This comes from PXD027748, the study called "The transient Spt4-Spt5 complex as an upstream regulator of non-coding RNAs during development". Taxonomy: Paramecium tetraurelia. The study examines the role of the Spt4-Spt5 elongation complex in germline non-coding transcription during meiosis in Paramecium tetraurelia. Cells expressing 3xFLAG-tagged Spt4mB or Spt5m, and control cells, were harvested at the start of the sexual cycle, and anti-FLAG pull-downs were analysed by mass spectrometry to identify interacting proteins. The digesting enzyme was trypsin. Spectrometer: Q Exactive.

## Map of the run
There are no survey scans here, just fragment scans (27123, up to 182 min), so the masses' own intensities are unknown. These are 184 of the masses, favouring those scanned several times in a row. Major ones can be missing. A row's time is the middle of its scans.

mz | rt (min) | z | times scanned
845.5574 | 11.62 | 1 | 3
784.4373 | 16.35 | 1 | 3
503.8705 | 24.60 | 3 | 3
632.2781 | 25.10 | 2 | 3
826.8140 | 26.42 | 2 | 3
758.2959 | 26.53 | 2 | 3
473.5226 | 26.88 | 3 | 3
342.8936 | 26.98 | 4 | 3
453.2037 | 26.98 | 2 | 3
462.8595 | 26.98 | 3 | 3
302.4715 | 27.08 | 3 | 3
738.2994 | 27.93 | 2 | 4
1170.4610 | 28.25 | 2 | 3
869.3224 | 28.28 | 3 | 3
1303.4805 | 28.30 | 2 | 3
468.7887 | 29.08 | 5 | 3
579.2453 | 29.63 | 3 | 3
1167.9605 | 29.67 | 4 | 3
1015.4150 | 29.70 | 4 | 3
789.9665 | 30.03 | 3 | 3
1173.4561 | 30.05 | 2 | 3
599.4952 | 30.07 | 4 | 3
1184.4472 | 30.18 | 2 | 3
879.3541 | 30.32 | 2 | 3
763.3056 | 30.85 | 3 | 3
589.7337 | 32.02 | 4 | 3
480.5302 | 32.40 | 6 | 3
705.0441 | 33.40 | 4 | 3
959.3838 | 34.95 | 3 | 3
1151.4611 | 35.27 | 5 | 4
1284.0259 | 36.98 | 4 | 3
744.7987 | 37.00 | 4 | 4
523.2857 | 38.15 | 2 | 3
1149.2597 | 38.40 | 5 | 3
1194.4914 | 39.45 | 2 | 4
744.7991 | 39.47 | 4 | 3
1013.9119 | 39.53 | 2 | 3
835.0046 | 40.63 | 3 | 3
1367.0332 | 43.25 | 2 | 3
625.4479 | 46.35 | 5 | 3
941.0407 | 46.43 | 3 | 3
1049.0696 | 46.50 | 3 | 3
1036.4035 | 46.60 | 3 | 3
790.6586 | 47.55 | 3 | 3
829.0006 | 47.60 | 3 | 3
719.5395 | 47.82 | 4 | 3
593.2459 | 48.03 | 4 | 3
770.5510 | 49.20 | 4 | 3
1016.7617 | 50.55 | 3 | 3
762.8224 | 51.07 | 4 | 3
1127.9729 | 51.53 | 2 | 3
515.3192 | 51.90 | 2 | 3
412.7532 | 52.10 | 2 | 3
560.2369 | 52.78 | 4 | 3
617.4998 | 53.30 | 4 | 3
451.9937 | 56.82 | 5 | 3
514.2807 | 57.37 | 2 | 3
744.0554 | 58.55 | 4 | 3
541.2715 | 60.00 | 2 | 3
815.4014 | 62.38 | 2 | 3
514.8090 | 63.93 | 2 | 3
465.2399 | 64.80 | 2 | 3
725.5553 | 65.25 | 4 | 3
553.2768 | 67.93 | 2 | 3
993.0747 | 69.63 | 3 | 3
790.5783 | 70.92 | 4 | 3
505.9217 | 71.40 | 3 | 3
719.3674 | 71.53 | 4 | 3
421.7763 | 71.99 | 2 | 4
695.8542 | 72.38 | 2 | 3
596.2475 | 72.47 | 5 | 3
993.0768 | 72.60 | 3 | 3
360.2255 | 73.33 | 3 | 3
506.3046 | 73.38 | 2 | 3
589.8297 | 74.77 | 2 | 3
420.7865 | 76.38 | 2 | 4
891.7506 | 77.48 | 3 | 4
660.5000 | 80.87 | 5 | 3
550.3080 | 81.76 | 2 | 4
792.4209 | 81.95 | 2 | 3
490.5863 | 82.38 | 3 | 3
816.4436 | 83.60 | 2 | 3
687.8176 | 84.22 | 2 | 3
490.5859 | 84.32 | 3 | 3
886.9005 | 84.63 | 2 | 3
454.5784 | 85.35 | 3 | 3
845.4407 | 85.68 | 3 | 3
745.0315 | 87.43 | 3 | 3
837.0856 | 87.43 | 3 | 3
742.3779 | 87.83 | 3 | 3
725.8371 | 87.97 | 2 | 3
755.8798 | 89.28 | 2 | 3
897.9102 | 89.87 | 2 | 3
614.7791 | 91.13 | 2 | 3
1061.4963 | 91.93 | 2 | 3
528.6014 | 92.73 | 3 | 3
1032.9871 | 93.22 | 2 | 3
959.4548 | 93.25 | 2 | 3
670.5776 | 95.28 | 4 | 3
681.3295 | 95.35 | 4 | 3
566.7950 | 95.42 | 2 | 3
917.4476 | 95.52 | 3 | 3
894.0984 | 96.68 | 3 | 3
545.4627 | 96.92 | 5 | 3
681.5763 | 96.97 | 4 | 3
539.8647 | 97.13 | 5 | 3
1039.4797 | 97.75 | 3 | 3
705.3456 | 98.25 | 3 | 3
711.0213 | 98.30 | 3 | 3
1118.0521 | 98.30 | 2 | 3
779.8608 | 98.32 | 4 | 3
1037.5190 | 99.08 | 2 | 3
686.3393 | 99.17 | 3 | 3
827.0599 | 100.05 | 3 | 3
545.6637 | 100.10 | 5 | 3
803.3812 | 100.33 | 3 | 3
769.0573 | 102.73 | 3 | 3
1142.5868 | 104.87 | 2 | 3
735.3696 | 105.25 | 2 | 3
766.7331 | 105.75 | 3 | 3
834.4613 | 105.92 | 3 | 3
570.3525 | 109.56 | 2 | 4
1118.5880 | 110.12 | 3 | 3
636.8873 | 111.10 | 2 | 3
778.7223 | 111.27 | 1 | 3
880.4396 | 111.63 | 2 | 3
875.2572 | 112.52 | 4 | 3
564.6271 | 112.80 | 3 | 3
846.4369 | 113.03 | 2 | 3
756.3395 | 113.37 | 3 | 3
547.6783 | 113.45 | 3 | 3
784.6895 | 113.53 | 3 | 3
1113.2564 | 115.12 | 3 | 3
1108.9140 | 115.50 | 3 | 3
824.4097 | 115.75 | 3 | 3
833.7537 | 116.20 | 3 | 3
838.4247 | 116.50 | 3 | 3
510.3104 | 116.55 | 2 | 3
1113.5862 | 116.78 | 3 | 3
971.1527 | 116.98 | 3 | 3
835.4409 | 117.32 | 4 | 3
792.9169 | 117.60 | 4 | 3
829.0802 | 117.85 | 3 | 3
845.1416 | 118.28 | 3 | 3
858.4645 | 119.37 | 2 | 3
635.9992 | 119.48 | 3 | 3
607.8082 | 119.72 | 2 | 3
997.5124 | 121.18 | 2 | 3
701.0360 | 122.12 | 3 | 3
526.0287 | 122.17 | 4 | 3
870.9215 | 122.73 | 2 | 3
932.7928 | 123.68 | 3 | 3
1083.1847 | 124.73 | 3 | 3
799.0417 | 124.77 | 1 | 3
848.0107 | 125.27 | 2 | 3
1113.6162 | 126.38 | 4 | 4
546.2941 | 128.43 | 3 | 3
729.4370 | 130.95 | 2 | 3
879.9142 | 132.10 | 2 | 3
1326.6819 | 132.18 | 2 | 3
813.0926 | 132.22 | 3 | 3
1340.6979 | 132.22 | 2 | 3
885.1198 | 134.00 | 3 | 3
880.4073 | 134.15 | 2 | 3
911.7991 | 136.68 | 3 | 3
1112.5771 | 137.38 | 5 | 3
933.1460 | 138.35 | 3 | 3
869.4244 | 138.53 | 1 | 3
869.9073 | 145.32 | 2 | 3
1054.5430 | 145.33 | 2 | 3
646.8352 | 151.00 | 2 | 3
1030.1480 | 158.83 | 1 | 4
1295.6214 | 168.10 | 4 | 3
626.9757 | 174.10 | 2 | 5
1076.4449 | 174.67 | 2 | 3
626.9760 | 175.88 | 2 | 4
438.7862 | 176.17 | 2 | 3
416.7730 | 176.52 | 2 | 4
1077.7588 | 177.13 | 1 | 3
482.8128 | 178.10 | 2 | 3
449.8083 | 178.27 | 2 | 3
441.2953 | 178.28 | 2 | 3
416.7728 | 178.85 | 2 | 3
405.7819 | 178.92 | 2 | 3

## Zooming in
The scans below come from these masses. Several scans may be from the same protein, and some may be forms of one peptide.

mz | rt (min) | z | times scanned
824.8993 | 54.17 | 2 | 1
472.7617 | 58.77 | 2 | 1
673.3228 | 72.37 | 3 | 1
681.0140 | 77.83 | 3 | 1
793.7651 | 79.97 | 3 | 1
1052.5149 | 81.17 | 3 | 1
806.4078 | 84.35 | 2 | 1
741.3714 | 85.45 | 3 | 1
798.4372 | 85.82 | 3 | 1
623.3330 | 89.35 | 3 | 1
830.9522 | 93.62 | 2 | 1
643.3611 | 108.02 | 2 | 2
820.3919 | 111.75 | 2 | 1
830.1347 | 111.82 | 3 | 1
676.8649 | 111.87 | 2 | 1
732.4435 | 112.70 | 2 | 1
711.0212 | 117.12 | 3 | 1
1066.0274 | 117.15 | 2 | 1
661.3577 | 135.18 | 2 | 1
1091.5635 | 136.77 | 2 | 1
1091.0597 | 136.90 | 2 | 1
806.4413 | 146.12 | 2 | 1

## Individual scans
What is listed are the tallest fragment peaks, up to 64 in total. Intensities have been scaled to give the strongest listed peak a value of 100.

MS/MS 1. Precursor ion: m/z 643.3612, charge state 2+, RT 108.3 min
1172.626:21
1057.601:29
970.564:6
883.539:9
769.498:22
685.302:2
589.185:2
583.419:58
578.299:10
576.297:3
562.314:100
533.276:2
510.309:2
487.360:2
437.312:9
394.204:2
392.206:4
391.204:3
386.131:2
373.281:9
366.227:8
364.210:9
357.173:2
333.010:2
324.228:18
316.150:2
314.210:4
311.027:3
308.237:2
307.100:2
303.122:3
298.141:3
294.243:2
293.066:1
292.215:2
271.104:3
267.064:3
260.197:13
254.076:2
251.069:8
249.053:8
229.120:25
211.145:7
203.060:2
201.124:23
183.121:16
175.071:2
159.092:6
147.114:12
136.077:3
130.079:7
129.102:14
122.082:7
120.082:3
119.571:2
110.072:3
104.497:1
Sequences that fit: {"IDSSNWPLLLK": "99%"}
Fragment ions:
mz,ion
147.11,y(1)
260.20,y(2)
373.28,y(3)
583.42,y(5)
292.22,y(5)(2+)
769.50,y(6)
883.54,y(7)
970.56,y(8)
1057.60,y(9)
1172.63,y(10)
229.12,b(2)
316.15,b(3)
129.10,y(1)-18
578.30,y(10)-17(2+)
298.14,b(3)-18
685.30,b(6)-18
201.12,a(2)
175.07,int(SS)
211.15,int(PL)
324.23,int(PLL)
437.31,int(PLLL)
510.31,int(WPLL)
159.09,imm W

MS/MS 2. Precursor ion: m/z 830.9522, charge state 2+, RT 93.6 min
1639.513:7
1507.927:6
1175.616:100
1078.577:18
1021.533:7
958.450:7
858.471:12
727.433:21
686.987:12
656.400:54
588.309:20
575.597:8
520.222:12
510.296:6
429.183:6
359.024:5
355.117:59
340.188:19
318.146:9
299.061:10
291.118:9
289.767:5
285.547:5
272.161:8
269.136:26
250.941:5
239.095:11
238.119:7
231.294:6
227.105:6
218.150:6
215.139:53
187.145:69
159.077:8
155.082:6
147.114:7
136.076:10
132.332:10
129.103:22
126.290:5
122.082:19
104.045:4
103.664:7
Sequences that fit: {"TILGTPGYMAPEIVAK": "99%"}
Fragment ions:
mz,ion
147.11,y(1)
218.15,y(2)
656.40,y(6)
727.43,y(7)
858.47,y(8)
1021.53,y(9)
1078.58,y(10)
1175.62,y(11)
588.31,y(11)(2+)
215.14,b(2)
129.10,y(1)-18
187.15,a(2)
155.08,int(PG)
159.08,int(GT)
227.11,int(PE)
272.16,int(LGT)
318.15,int(PGY)
340.19,int(PEI)
429.18,int(MAPE)
510.30,int(PEIVA)
520.22,int(PGYMA)
136.08,imm Y

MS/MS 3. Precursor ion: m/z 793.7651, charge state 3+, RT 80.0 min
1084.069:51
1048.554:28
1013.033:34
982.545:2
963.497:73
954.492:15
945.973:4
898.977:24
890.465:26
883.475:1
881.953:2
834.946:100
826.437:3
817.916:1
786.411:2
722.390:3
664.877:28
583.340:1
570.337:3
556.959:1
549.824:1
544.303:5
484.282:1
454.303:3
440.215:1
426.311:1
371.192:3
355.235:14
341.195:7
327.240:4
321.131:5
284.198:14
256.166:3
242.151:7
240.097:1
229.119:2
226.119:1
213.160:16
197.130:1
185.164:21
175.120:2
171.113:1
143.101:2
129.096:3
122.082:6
Sequences that fit: {"VIAAVEQPQDVMVVSSRPIGQR": "99%"}
Fragment ions:
mz,ion
175.12,y(1)
570.34,y(5)
549.82,y(10)(2+)
664.88,y(12)(2+)
722.39,y(13)(2+)
834.95,y(15)(2+)
898.98,y(16)(2+)
963.50,y(17)(2+)
1013.03,y(18)(2+)
1048.55,y(19)(2+)
1084.07,y(20)(2+)
213.16,b(2)
284.20,b(3)
355.24,b(4)
454.30,b(5)
583.34,b(6)
883.48,y(8)-17
982.55,y(9)-17
826.44,y(15)-17(2+)
890.47,y(16)-17(2+)
954.49,y(17)-18(2+)
185.16,a(2)
327.24,a(4)
426.31,a(5)
171.11,int(AV)
226.12,int(QP)
229.12,int(VE)
242.15,int(AAV)
256.17,int(IAA)
341.20,int(SRP)
371.19,int(AAVE)
440.22,int(PQDV)

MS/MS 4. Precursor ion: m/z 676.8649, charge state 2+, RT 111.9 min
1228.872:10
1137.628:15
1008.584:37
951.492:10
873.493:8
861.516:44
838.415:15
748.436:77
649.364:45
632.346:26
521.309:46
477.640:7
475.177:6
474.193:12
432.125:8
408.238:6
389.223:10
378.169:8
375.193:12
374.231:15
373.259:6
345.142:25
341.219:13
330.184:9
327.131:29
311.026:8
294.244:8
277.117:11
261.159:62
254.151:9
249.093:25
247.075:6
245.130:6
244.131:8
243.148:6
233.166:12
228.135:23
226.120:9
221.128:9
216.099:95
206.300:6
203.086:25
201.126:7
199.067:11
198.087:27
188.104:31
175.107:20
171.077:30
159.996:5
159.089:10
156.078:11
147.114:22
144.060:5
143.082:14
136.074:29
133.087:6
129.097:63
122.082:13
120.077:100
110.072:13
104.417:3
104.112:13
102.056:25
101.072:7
Sequences that fit: {"NTEFLVQFLNK": "99%"}
Fragment ions:
mz,ion
147.11,y(1)
261.16,y(2)
521.31,y(4)
649.36,y(5)
748.44,y(6)
861.52,y(7)
1008.58,y(8)
1137.63,y(9)
216.10,b(2)
345.14,b(3)
243.15,y(2)-18
244.13,y(2)-17
632.35,y(5)-17
198.09,b(2)-18
327.13,b(3)-18
474.19,b(4)-18
475.18,b(4)-17
188.10,a(2)
228.14,int(VQ)
277.12,int(EF)
341.22,int(LVQ)
378.17,int(TEF)
101.07,imm Q
102.06,imm E

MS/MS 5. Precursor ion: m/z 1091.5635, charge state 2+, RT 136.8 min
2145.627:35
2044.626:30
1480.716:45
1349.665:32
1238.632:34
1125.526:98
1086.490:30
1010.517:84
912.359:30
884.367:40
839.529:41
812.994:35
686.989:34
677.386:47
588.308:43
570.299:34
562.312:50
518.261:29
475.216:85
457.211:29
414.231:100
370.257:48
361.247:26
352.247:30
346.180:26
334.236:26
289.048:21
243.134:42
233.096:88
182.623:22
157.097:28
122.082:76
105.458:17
Sequences that fit: {"TMLELLNQLDGFESTQTIK at M+1": "99%"}
Fragment ions:
mz,ion
361.25,y(3)
677.39,y(6)
1010.52,y(9)
1238.63,y(11)
1480.72,y(13)
233.10,b(2)
346.18,b(3)
475.22,b(4)
588.31,b(5)
1349.67,y(12)-17
457.21,b(4)-18
570.30,b(5)-18
243.13,int(LE)

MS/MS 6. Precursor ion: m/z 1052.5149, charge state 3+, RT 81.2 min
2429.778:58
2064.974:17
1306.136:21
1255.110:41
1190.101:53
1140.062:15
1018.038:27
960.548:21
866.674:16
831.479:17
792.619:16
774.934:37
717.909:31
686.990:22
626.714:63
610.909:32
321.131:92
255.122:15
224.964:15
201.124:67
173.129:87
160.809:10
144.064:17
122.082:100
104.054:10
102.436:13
Sequences that fit: {"SLESQTMTEDDQEINPGQARPNNLNIIK": "60%"}
Fragment ions:
mz,ion
717.91,y(13)(2+)
774.93,y(14)(2+)
831.48,y(15)(2+)
1190.10,y(21)(2+)
1306.14,y(23)(2+)
201.12,b(2)
173.13,a(2)
104.05,imm M

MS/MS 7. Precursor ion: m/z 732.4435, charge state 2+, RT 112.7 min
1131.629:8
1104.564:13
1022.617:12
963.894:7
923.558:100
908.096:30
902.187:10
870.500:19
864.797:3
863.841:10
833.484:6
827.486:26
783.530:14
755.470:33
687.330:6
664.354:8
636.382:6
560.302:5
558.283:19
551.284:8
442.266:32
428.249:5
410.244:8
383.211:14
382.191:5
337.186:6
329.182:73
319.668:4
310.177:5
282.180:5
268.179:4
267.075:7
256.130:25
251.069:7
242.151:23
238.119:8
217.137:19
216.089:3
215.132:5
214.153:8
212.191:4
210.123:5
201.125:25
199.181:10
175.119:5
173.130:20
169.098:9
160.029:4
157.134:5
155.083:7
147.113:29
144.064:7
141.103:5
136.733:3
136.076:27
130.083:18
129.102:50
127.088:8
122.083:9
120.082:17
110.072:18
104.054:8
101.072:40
Sequences that fit: {"SLQIVPAPAVDLLK": "70%"}
Fragment ions:
mz,ion
147.11,y(1)
755.47,y(7)
923.56,y(9)
1022.62,y(10)
201.13,b(2)
329.18,b(3)
442.27,b(4)
129.10,y(1)-18
173.13,a(2)
337.19,int(PAPA)
551.28,int(PAPAVD)
101.07,imm Q

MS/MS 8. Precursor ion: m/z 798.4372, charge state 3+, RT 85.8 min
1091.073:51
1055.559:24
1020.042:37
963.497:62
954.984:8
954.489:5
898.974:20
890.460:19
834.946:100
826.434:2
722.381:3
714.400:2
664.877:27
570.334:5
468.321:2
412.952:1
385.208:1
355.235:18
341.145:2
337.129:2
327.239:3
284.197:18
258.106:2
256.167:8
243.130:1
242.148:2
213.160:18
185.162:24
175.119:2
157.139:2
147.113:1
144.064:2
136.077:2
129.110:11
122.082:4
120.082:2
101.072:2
Sequences that fit: {"VIAAIEQPQDVMVVSSRPIGQR": "90%"}
Fragment ions:
mz,ion
175.12,y(1)
570.33,y(5)
664.88,y(12)(2+)
722.38,y(13)(2+)
834.95,y(15)(2+)
898.97,y(16)(2+)
963.50,y(17)(2+)
1020.04,y(18)(2+)
1055.56,y(19)(2+)
1091.07,y(20)(2+)
213.16,b(2)
284.20,b(3)
355.24,b(4)
468.32,b(5)
826.43,y(15)-17(2+)
890.46,y(16)-17(2+)
954.49,y(17)-18(2+)
954.98,y(17)-17(2+)
185.16,a(2)
327.24,a(4)
256.17,int(IAA)
258.11,int(EQ)
341.15,int(PQD)
385.21,int(AAIE)
101.07,imm Q

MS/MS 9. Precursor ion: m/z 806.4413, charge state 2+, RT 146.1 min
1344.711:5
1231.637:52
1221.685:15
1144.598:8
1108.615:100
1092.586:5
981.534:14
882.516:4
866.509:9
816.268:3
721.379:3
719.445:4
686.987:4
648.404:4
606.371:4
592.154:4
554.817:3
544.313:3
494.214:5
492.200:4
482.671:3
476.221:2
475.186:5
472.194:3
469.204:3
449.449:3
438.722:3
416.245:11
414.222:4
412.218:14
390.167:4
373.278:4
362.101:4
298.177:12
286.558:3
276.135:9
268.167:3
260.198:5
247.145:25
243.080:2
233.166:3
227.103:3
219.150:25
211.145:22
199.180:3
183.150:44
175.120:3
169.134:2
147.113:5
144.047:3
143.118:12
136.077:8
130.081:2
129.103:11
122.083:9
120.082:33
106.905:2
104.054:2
Sequences that fit: {"GIPLSYDAFFQLLK": "99%"}
Fragment ions:
mz,ion
147.11,y(1)
260.20,y(2)
373.28,y(3)
648.40,y(5)
866.51,y(7)
981.53,y(8)
1144.60,y(9)
1231.64,y(10)
1344.71,y(11)
721.38,y(12)(2+)
268.17,b(3)
129.10,y(1)-18
143.12,a(2)
298.18,int(PLS)
120.08,imm F
136.08,imm Y

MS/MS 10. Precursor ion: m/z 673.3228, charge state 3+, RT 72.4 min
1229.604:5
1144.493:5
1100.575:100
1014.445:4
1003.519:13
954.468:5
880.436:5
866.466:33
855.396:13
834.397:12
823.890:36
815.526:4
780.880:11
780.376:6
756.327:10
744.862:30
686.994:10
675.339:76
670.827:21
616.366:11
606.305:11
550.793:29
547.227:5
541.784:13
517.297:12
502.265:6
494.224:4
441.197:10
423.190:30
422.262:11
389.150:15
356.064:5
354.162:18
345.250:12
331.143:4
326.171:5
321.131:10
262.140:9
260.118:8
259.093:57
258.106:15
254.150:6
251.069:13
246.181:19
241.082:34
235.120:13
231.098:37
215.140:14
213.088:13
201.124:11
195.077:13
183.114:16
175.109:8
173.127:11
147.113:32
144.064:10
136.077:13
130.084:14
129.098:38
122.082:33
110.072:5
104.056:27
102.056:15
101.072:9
Sequences that fit: {"EELSAMQEPHSYVGDVVK": "99%"}
Fragment ions:
mz,ion
147.11,y(1)
246.18,y(2)
345.25,y(3)
173.13,y(3)(2+)
517.30,y(5)
616.37,y(6)
866.47,y(8)
1003.52,y(9)
502.27,y(9)(2+)
1100.58,y(10)
550.79,y(10)(2+)
1229.60,y(11)
744.86,y(13)(2+)
780.38,y(14)(2+)
823.89,y(15)(2+)
880.44,y(16)(2+)
259.09,b(2)
130.08,y(1)-17
541.78,y(10)-18(2+)
606.31,y(11)-18(2+)
670.83,y(12)-17(2+)
241.08,b(2)-18
354.16,b(3)-18
441.20,b(4)-18
102.06,a(1)
231.10,a(2)
183.11,int(LS-18)
201.12,int(LS)
235.12,int(PH)
258.11,int(QE)
331.14,int(AMQ)
389.15,int(MQE)
101.07,imm Q
104.06,imm M
110.07,imm H
136.08,imm Y

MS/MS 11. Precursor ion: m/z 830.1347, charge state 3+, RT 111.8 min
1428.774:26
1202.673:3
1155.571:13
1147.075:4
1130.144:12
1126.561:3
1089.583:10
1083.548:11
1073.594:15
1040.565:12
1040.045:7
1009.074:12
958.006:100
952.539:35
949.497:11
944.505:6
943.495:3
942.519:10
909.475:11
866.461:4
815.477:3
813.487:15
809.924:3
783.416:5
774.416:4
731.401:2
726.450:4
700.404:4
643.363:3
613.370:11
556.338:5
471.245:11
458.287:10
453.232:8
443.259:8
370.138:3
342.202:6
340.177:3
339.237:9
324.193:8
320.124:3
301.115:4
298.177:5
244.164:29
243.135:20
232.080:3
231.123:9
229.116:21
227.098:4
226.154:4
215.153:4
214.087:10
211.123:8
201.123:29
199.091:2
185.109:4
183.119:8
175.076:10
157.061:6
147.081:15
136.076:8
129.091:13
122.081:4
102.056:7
Sequences that fit: {"EVIELPIKHPEIFESLGIAQPK at M+1": "99%"}
Fragment ions:
mz,ion
244.16,y(2)
443.26,y(4)
556.34,y(5)
613.37,y(6)
726.45,y(7)
813.49,y(8)
942.52,y(9)
1089.58,y(10)
1202.67,y(11)
1428.77,y(13)
783.42,y(14)(2+)
952.54,y(17)(2+)
1009.07,y(18)(2+)
1073.59,y(19)(2+)
1130.14,y(20)(2+)
229.12,b(2)
342.20,b(3)
471.25,b(4)
643.36,b(11)(2+)
226.15,y(2)-18
774.42,y(14)-18(2+)
324.19,b(3)-18
453.23,b(4)-18
958.01,b(17)-17(2+)
102.06,a(1)
201.12,a(2)
243.14,int(IE)
339.24,int(PIK)

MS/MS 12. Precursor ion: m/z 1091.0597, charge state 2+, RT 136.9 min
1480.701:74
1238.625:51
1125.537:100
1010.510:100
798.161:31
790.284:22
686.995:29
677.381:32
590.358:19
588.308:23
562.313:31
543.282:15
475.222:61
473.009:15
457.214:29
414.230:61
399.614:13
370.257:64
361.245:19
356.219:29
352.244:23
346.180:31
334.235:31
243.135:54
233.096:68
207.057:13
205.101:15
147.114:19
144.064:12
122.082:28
Sequences that fit: {"TMLELLNQLDGFESTQTIK": "99%"}
Fragment ions:
mz,ion
147.11,y(1)
361.25,y(3)
590.36,y(5)
677.38,y(6)
1010.51,y(9)
1125.54,y(10)
1238.63,y(11)
233.10,b(2)
346.18,b(3)
475.22,b(4)
588.31,b(5)
457.21,b(4)-18
205.10,a(2)
243.14,int(LE)
356.22,int(LEL)

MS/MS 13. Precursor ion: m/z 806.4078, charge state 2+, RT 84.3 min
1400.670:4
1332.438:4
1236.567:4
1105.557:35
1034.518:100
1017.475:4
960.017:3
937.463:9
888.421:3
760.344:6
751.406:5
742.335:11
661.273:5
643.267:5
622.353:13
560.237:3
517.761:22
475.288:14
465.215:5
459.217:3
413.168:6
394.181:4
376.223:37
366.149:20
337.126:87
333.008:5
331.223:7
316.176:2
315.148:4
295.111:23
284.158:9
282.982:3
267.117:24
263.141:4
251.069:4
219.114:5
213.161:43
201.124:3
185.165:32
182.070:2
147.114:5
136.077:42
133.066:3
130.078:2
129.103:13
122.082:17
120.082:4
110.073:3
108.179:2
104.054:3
Sequences that fit: {"LVYMAPGEEFTVQK": "99%"}
Fragment ions:
mz,ion
147.11,y(1)
475.29,y(4)
622.35,y(5)
751.41,y(6)
937.46,y(8)
1034.52,y(9)
517.76,y(9)(2+)
1105.56,y(10)
213.16,b(2)
376.22,b(3)
129.10,y(1)-18
1017.48,y(9)-17
185.17,a(2)
201.12,int(TV)
263.14,int(VY)
267.12,int(YM-28)
295.11,int(YM)
366.15,int(YMA)
394.18,int(VYM)
413.17,int(PGEE)
465.22,int(VYMA)
560.24,int(PGEEF)
104.05,imm M
120.08,imm F
136.08,imm Y

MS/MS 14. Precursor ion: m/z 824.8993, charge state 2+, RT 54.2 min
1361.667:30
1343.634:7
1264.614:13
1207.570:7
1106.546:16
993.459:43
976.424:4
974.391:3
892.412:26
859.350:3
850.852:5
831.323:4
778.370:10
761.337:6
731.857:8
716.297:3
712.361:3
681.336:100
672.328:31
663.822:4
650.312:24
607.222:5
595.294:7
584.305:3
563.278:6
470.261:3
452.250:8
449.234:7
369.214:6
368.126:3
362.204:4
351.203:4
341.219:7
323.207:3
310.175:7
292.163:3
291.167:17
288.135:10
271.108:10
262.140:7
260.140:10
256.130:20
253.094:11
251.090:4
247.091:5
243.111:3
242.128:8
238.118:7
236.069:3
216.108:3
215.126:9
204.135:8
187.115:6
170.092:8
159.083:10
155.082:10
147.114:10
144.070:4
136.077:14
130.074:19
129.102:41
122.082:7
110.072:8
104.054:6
Sequences that fit: {"WTPGTLTNQSNSASGK": "99%"}
Fragment ions:
mz,ion
147.11,y(1)
204.14,y(2)
291.17,y(3)
362.20,y(4)
449.23,y(5)
563.28,y(6)
650.31,y(7)
778.37,y(8)
892.41,y(9)
993.46,y(10)
1106.55,y(11)
1264.61,y(13)
1361.67,y(14)
681.34,y(14)(2+)
731.86,y(15)(2+)
288.14,b(2)
129.10,y(1)-18
761.34,y(8)-17
976.42,y(10)-17
595.29,y(12)-18(2+)
672.33,y(14)-18(2+)
260.14,a(2)
155.08,int(PG)
238.12,int(TPG-18)
243.11,int(NQ)
256.13,int(TPG)
369.21,int(PGTL)
470.26,int(PGTLT)
584.31,int(PGTLTN)

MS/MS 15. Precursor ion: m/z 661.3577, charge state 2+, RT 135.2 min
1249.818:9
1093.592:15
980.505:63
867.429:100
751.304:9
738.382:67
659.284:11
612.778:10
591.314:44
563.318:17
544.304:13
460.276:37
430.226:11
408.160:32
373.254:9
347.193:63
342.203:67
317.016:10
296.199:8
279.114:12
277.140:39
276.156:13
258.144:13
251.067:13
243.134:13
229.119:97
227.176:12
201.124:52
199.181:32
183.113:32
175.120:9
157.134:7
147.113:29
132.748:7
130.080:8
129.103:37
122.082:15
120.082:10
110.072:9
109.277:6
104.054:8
Sequences that fit: {"LDLLEFMIAEK": "99%"}
Fragment ions:
mz,ion
147.11,y(1)
276.16,y(2)
347.19,y(3)
460.28,y(4)
591.31,y(5)
738.38,y(6)
867.43,y(7)
980.51,y(8)
1093.59,y(9)
229.12,b(2)
342.20,b(3)
129.10,y(1)-18
258.14,y(2)-18
201.12,a(2)
199.18,int(LL-28)
227.18,int(LL)
243.13,int(LE)
279.11,int(FM)
408.16,int(EFM)
104.05,imm M
120.08,imm F

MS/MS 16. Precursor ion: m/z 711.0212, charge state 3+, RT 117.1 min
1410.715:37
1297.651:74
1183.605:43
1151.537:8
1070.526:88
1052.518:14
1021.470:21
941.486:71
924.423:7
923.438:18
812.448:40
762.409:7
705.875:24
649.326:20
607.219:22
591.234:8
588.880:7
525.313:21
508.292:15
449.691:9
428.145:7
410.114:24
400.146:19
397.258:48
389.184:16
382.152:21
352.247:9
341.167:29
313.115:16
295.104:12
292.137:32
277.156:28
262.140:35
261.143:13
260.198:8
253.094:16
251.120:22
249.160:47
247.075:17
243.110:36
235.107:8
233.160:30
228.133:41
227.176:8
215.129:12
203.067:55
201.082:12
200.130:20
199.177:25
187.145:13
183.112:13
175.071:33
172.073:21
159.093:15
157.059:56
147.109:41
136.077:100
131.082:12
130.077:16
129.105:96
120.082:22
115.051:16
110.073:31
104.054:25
Sequences that fit: {"SDNGAYILNLEETWQHIK": "99%"}
Fragment ions:
mz,ion
260.20,y(2)
397.26,y(3)
525.31,y(4)
812.45,y(6)
941.49,y(7)
1070.53,y(8)
1183.61,y(9)
1297.65,y(10)
649.33,y(10)(2+)
1410.72,y(11)
705.88,y(11)(2+)
762.41,y(12)(2+)
203.07,b(2)
508.29,y(4)-17
1052.52,y(8)-18
428.15,b(5)-17
175.07,a(2)
172.07,int(NG)
227.18,int(IL)
228.13,int(LN)
235.11,int(AY)
243.11,int(NGA)
249.16,int(YI-28)
277.16,int(YI)
110.07,imm H
136.08,imm Y
159.09,imm W

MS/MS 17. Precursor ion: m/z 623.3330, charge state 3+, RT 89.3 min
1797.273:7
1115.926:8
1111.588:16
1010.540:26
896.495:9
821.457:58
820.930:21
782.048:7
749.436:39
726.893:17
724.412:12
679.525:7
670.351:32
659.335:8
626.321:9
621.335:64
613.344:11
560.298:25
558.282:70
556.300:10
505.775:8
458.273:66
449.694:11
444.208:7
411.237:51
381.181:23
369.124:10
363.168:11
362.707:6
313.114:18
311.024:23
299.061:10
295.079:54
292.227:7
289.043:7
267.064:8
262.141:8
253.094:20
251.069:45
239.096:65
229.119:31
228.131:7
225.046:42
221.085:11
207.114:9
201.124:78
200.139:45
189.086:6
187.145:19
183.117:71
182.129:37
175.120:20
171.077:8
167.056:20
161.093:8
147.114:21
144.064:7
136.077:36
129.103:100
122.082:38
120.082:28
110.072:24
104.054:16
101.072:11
Sequences that fit: {"QVSTLDLTNFKYPVSR": "99%"}
Fragment ions:
mz,ion
175.12,y(1)
458.27,y(4)
621.34,y(5)
749.44,y(6)
896.50,y(7)
1010.54,y(8)
505.78,y(8)(2+)
1111.59,y(9)
556.30,y(9)(2+)
670.35,y(11)(2+)
726.89,y(12)(2+)
820.93,y(14)(2+)
228.13,b(2)
626.32,b(6)-18
101.07,a(1)
200.14,a(2)
363.17,int(TNF)
444.21,int(DLTN)
120.08,imm F
136.08,imm Y

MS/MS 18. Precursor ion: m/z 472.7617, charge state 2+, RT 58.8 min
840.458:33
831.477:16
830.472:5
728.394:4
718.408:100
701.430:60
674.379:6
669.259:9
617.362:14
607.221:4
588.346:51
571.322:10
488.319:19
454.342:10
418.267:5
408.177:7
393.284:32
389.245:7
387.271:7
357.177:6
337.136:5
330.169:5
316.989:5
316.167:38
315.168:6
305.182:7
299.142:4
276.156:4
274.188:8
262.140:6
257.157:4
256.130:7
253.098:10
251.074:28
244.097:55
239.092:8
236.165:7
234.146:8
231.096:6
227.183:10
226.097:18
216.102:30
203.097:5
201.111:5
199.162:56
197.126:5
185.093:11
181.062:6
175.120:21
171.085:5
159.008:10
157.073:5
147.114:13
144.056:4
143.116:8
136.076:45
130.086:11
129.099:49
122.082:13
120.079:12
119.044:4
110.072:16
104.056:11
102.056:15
Sequences that fit: {"NELNSLVR": "99%"}
Fragment ions:
mz,ion
175.12,y(1)
274.19,y(2)
387.27,y(3)
588.35,y(5)
701.43,y(6)
830.47,y(7)
244.10,b(2)
357.18,b(3)
257.16,y(2)-17
571.32,y(5)-17
315.17,int(LNS)
102.06,imm E

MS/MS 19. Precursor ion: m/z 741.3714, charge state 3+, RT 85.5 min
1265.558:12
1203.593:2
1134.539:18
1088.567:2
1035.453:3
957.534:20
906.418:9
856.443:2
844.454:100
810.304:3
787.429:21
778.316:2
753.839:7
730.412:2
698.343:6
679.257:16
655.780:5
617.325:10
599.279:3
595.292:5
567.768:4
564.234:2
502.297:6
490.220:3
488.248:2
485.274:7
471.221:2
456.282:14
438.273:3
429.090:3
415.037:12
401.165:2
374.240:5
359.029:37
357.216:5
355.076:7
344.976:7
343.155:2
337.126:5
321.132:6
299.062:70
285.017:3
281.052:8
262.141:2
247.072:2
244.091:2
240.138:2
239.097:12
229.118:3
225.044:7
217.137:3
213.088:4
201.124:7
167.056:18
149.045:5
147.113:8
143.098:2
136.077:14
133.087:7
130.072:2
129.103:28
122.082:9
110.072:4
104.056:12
Sequences that fit: {"VEKVPDSTYDMIGGLDQQVK": "99%"}
Fragment ions:
mz,ion
147.11,y(1)
374.24,y(3)
502.30,y(4)
617.33,y(5)
730.41,y(6)
787.43,y(7)
844.45,y(8)
957.53,y(9)
1088.57,y(10)
1203.59,y(11)
229.12,b(2)
357.22,b(3)
456.28,b(4)
856.44,b(8)
1134.54,b(10)
567.77,b(10)(2+)
1265.56,b(11)
129.10,y(1)-18
485.27,y(4)-17
438.27,b(4)-18
201.12,a(2)
213.09,int(PD)
244.09,int(DQ)
247.07,int(DM)
401.17,int(PDST)
471.22,int(DQQV)
679.26,int(PDSTYD)
136.08,imm Y

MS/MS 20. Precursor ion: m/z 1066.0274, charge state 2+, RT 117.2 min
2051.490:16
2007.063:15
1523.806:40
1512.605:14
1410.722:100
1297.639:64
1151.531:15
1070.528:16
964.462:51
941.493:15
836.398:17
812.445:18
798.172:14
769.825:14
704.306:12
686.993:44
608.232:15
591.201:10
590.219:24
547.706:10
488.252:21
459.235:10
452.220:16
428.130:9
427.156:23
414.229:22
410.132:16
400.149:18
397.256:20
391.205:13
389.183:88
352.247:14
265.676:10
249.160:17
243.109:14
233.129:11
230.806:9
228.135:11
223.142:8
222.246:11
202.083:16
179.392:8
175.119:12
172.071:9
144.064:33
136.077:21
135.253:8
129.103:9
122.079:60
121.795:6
The same neutral mass as scan 16, in a different charge state and at about the same time. The peaks in common include that scan's y(3), y(6), y(7), y(8), y(10) and y(11).
Sequences that fit: {"SDNGAYILNLEETWQHIK": "90%"}
Fragment ions:
mz,ion
397.26,y(3)
812.45,y(6)
941.49,y(7)
1070.53,y(8)
1297.64,y(10)
1410.72,y(11)
1523.81,y(12)
608.23,b(6)
129.10,y(1)-18
427.16,b(5)-18
590.22,b(6)-18
591.20,b(6)-17
243.11,int(NGA)
136.08,imm Y

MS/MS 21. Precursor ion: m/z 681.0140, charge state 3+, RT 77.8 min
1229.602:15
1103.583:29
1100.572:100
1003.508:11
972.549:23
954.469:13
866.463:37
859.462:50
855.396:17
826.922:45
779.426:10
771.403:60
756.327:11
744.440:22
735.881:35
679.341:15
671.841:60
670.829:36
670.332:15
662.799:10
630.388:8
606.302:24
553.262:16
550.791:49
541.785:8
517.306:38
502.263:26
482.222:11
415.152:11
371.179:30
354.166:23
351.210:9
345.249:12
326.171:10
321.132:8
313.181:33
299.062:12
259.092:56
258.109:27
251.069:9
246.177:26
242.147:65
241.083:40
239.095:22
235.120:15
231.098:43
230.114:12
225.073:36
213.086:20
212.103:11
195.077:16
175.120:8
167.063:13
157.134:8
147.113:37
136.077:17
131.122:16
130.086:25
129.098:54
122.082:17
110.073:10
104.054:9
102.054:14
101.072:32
Sequences that fit: {"EELQALQEPHSYVGDVVK": "99%"}
Fragment ions:
mz,ion
147.11,y(1)
246.18,y(2)
345.25,y(3)
779.43,y(7)
866.46,y(8)
1003.51,y(9)
502.26,y(9)(2+)
1100.57,y(10)
550.79,y(10)(2+)
1229.60,y(11)
679.34,y(12)(2+)
735.88,y(13)(2+)
771.40,y(14)(2+)
259.09,b(2)
130.09,y(1)-17
541.79,y(10)-18(2+)
606.30,y(11)-18(2+)
670.33,y(12)-18(2+)
670.83,y(12)-17(2+)
826.92,y(15)-17(2+)
241.08,b(2)-18
354.17,b(3)-18
482.22,b(4)-18
553.26,b(5)-18
102.05,a(1)
231.10,a(2)
230.11,int(QE-28)
235.12,int(PH)
242.15,int(LQ)
258.11,int(QE)
101.07,imm Q
110.07,imm H
136.08,imm Y

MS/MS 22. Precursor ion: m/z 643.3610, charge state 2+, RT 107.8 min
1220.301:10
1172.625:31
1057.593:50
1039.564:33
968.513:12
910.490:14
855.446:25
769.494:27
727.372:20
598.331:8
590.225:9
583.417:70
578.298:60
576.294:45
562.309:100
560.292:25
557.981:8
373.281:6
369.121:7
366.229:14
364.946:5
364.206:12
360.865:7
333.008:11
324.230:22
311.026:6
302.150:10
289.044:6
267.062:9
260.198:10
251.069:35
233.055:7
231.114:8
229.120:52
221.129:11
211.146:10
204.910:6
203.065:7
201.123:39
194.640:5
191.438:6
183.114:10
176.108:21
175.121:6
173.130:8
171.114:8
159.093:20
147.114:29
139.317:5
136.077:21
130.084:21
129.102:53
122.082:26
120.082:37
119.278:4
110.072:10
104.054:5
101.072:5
The same precursor as scan 1. Shared peaks include that scan's b(2), y(1), y(2), y(3), y(5), y(6), y(9) and y(10).
Sequences that fit: {"IDSSNWPLLLK": "99%"}
Fragment ions:
mz,ion
147.11,y(1)
260.20,y(2)
373.28,y(3)
583.42,y(5)
769.49,y(6)
1057.59,y(9)
1172.63,y(10)
229.12,b(2)
129.10,y(1)-18
130.08,y(1)-17
578.30,y(10)-17(2+)
201.12,a(2)
324.23,int(PLL)
159.09,imm W

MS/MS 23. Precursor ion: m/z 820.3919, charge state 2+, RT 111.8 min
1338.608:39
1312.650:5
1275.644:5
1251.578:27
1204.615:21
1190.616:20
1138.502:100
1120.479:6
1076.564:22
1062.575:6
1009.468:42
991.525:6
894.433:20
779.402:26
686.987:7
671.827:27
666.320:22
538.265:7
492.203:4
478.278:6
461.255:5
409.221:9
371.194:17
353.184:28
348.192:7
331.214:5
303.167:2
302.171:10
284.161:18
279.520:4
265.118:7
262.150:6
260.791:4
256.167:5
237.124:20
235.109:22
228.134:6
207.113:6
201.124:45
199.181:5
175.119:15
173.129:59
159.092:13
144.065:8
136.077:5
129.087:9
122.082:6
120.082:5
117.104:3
Sequences that fit: {"SLTSIEDDIQEFSR": "99%"}
Fragment ions:
mz,ion
175.12,y(1)
262.15,y(2)
409.22,y(3)
538.27,y(4)
666.32,y(5)
779.40,y(6)
894.43,y(7)
1009.47,y(8)
1138.50,y(9)
1251.58,y(10)
1338.61,y(11)
201.12,b(2)
302.17,b(3)
1120.48,y(9)-18
284.16,b(3)-18
371.19,b(4)-18
173.13,a(2)
207.11,int(FS-28)
235.11,int(FS)
120.08,imm F

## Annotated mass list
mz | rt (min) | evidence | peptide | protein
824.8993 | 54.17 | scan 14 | WTPGTLTNQSNSASGK | Small ribosomal subunit protein uS2 (A0DUX0)
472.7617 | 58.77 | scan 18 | NELNSLVR | AAA+ ATPase domain-containing protein (A0DNH0)
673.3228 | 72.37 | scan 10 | EELSAMQEPHSYVGDVVK | a variant or close relative of AAA+ ATPase domain-containing protein (A0DNH0)
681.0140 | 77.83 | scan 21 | EELQALQEPHSYVGDVVK | AAA+ ATPase domain-containing protein (A0DNH0)
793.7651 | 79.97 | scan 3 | VIAAVEQPQDVMVVSSRPIGQR | Small ribosomal subunit protein uS2 (A0DUX0)
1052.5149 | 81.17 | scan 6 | SLESQTMTEDDQEINPGQARPNNLNIIK (uncertain) | Uncharacterized protein (A0D2M6), if the peptide is right
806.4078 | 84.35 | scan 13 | LVYMAPGEEFTVQK | Uncharacterized protein (A0D2M6)
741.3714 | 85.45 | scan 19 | VEKVPDSTYDMIGGLDQQVK | AAA+ ATPase domain-containing protein (A0DNH0)
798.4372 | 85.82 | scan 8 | VIAAIEQPQDVMVVSSRPIGQR | a variant or close relative of Small ribosomal subunit protein uS2 (A0DUX0)
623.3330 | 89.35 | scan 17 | QVSTLDLTNFKYPVSR | Large ribosomal subunit protein uL15/eL18 domain-containing protein (A0BTJ8)
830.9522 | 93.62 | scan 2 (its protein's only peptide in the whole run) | TILGTPGYMAPEIVAK | non-specific serine/threonine protein kinase (A0CC42) (rests on one peptide)
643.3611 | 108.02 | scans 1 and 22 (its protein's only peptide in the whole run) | IDSSNWPLLLK | Uncharacterized protein (A0C0T4) (rests on one peptide)
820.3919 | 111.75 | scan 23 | SLTSIEDDIQEFSR | Uncharacterized protein (A0D2M6)
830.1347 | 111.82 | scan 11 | EVIELPIKHPEIFESLGIAQPK at M+1 | AAA+ ATPase domain-containing protein (A0DNH0)
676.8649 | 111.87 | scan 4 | NTEFLVQFLNK | Uncharacterized protein (A0D2M6)
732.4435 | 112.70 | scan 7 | SLQIVPAPAVDLLK (uncertain) | Protein kinase domain-containing protein (A0CEX8), if the peptide is right
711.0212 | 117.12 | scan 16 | SDNGAYILNLEETWQHIK | Small ribosomal subunit protein uS2 (A0DUX0)
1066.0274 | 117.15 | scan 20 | SDNGAYILNLEETWQHIK | Small ribosomal subunit protein uS2 (A0DUX0)
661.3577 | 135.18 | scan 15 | LDLLEFMIAEK | AAA+ ATPase domain-containing protein (A0DNH0)
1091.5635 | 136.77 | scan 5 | TMLELLNQLDGFESTQTIK at M+1 | AAA+ ATPase domain-containing protein (A0DNH0)
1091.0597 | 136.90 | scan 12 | TMLELLNQLDGFESTQTIK | AAA+ ATPase domain-containing protein (A0DNH0)
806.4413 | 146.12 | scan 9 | GIPLSYDAFFQLLK | Uncharacterized protein (A0D2M6)

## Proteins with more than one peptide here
- Scans 3, 8, 14, 16 and 20: 4 peptides of Small ribosomal subunit protein uS2 (GSPATT00020499001, A0DUX0) or of its close relatives.
- Scans 4, 9, 13 and 23: 4 peptides of Uncharacterized protein (GSPATT00012801001, A0D2M6). These scans cover residues 125-138, 145-158, 238-248 and 294-307 of its 483 residues. Scan 6 may belong here too.
- Scans 5, 10, 11, 12, 15, 18, 19 and 21: 7 peptides of AAA+ ATPase domain-containing protein (GSPATT00018783001, A0DNH0) or of its close relatives.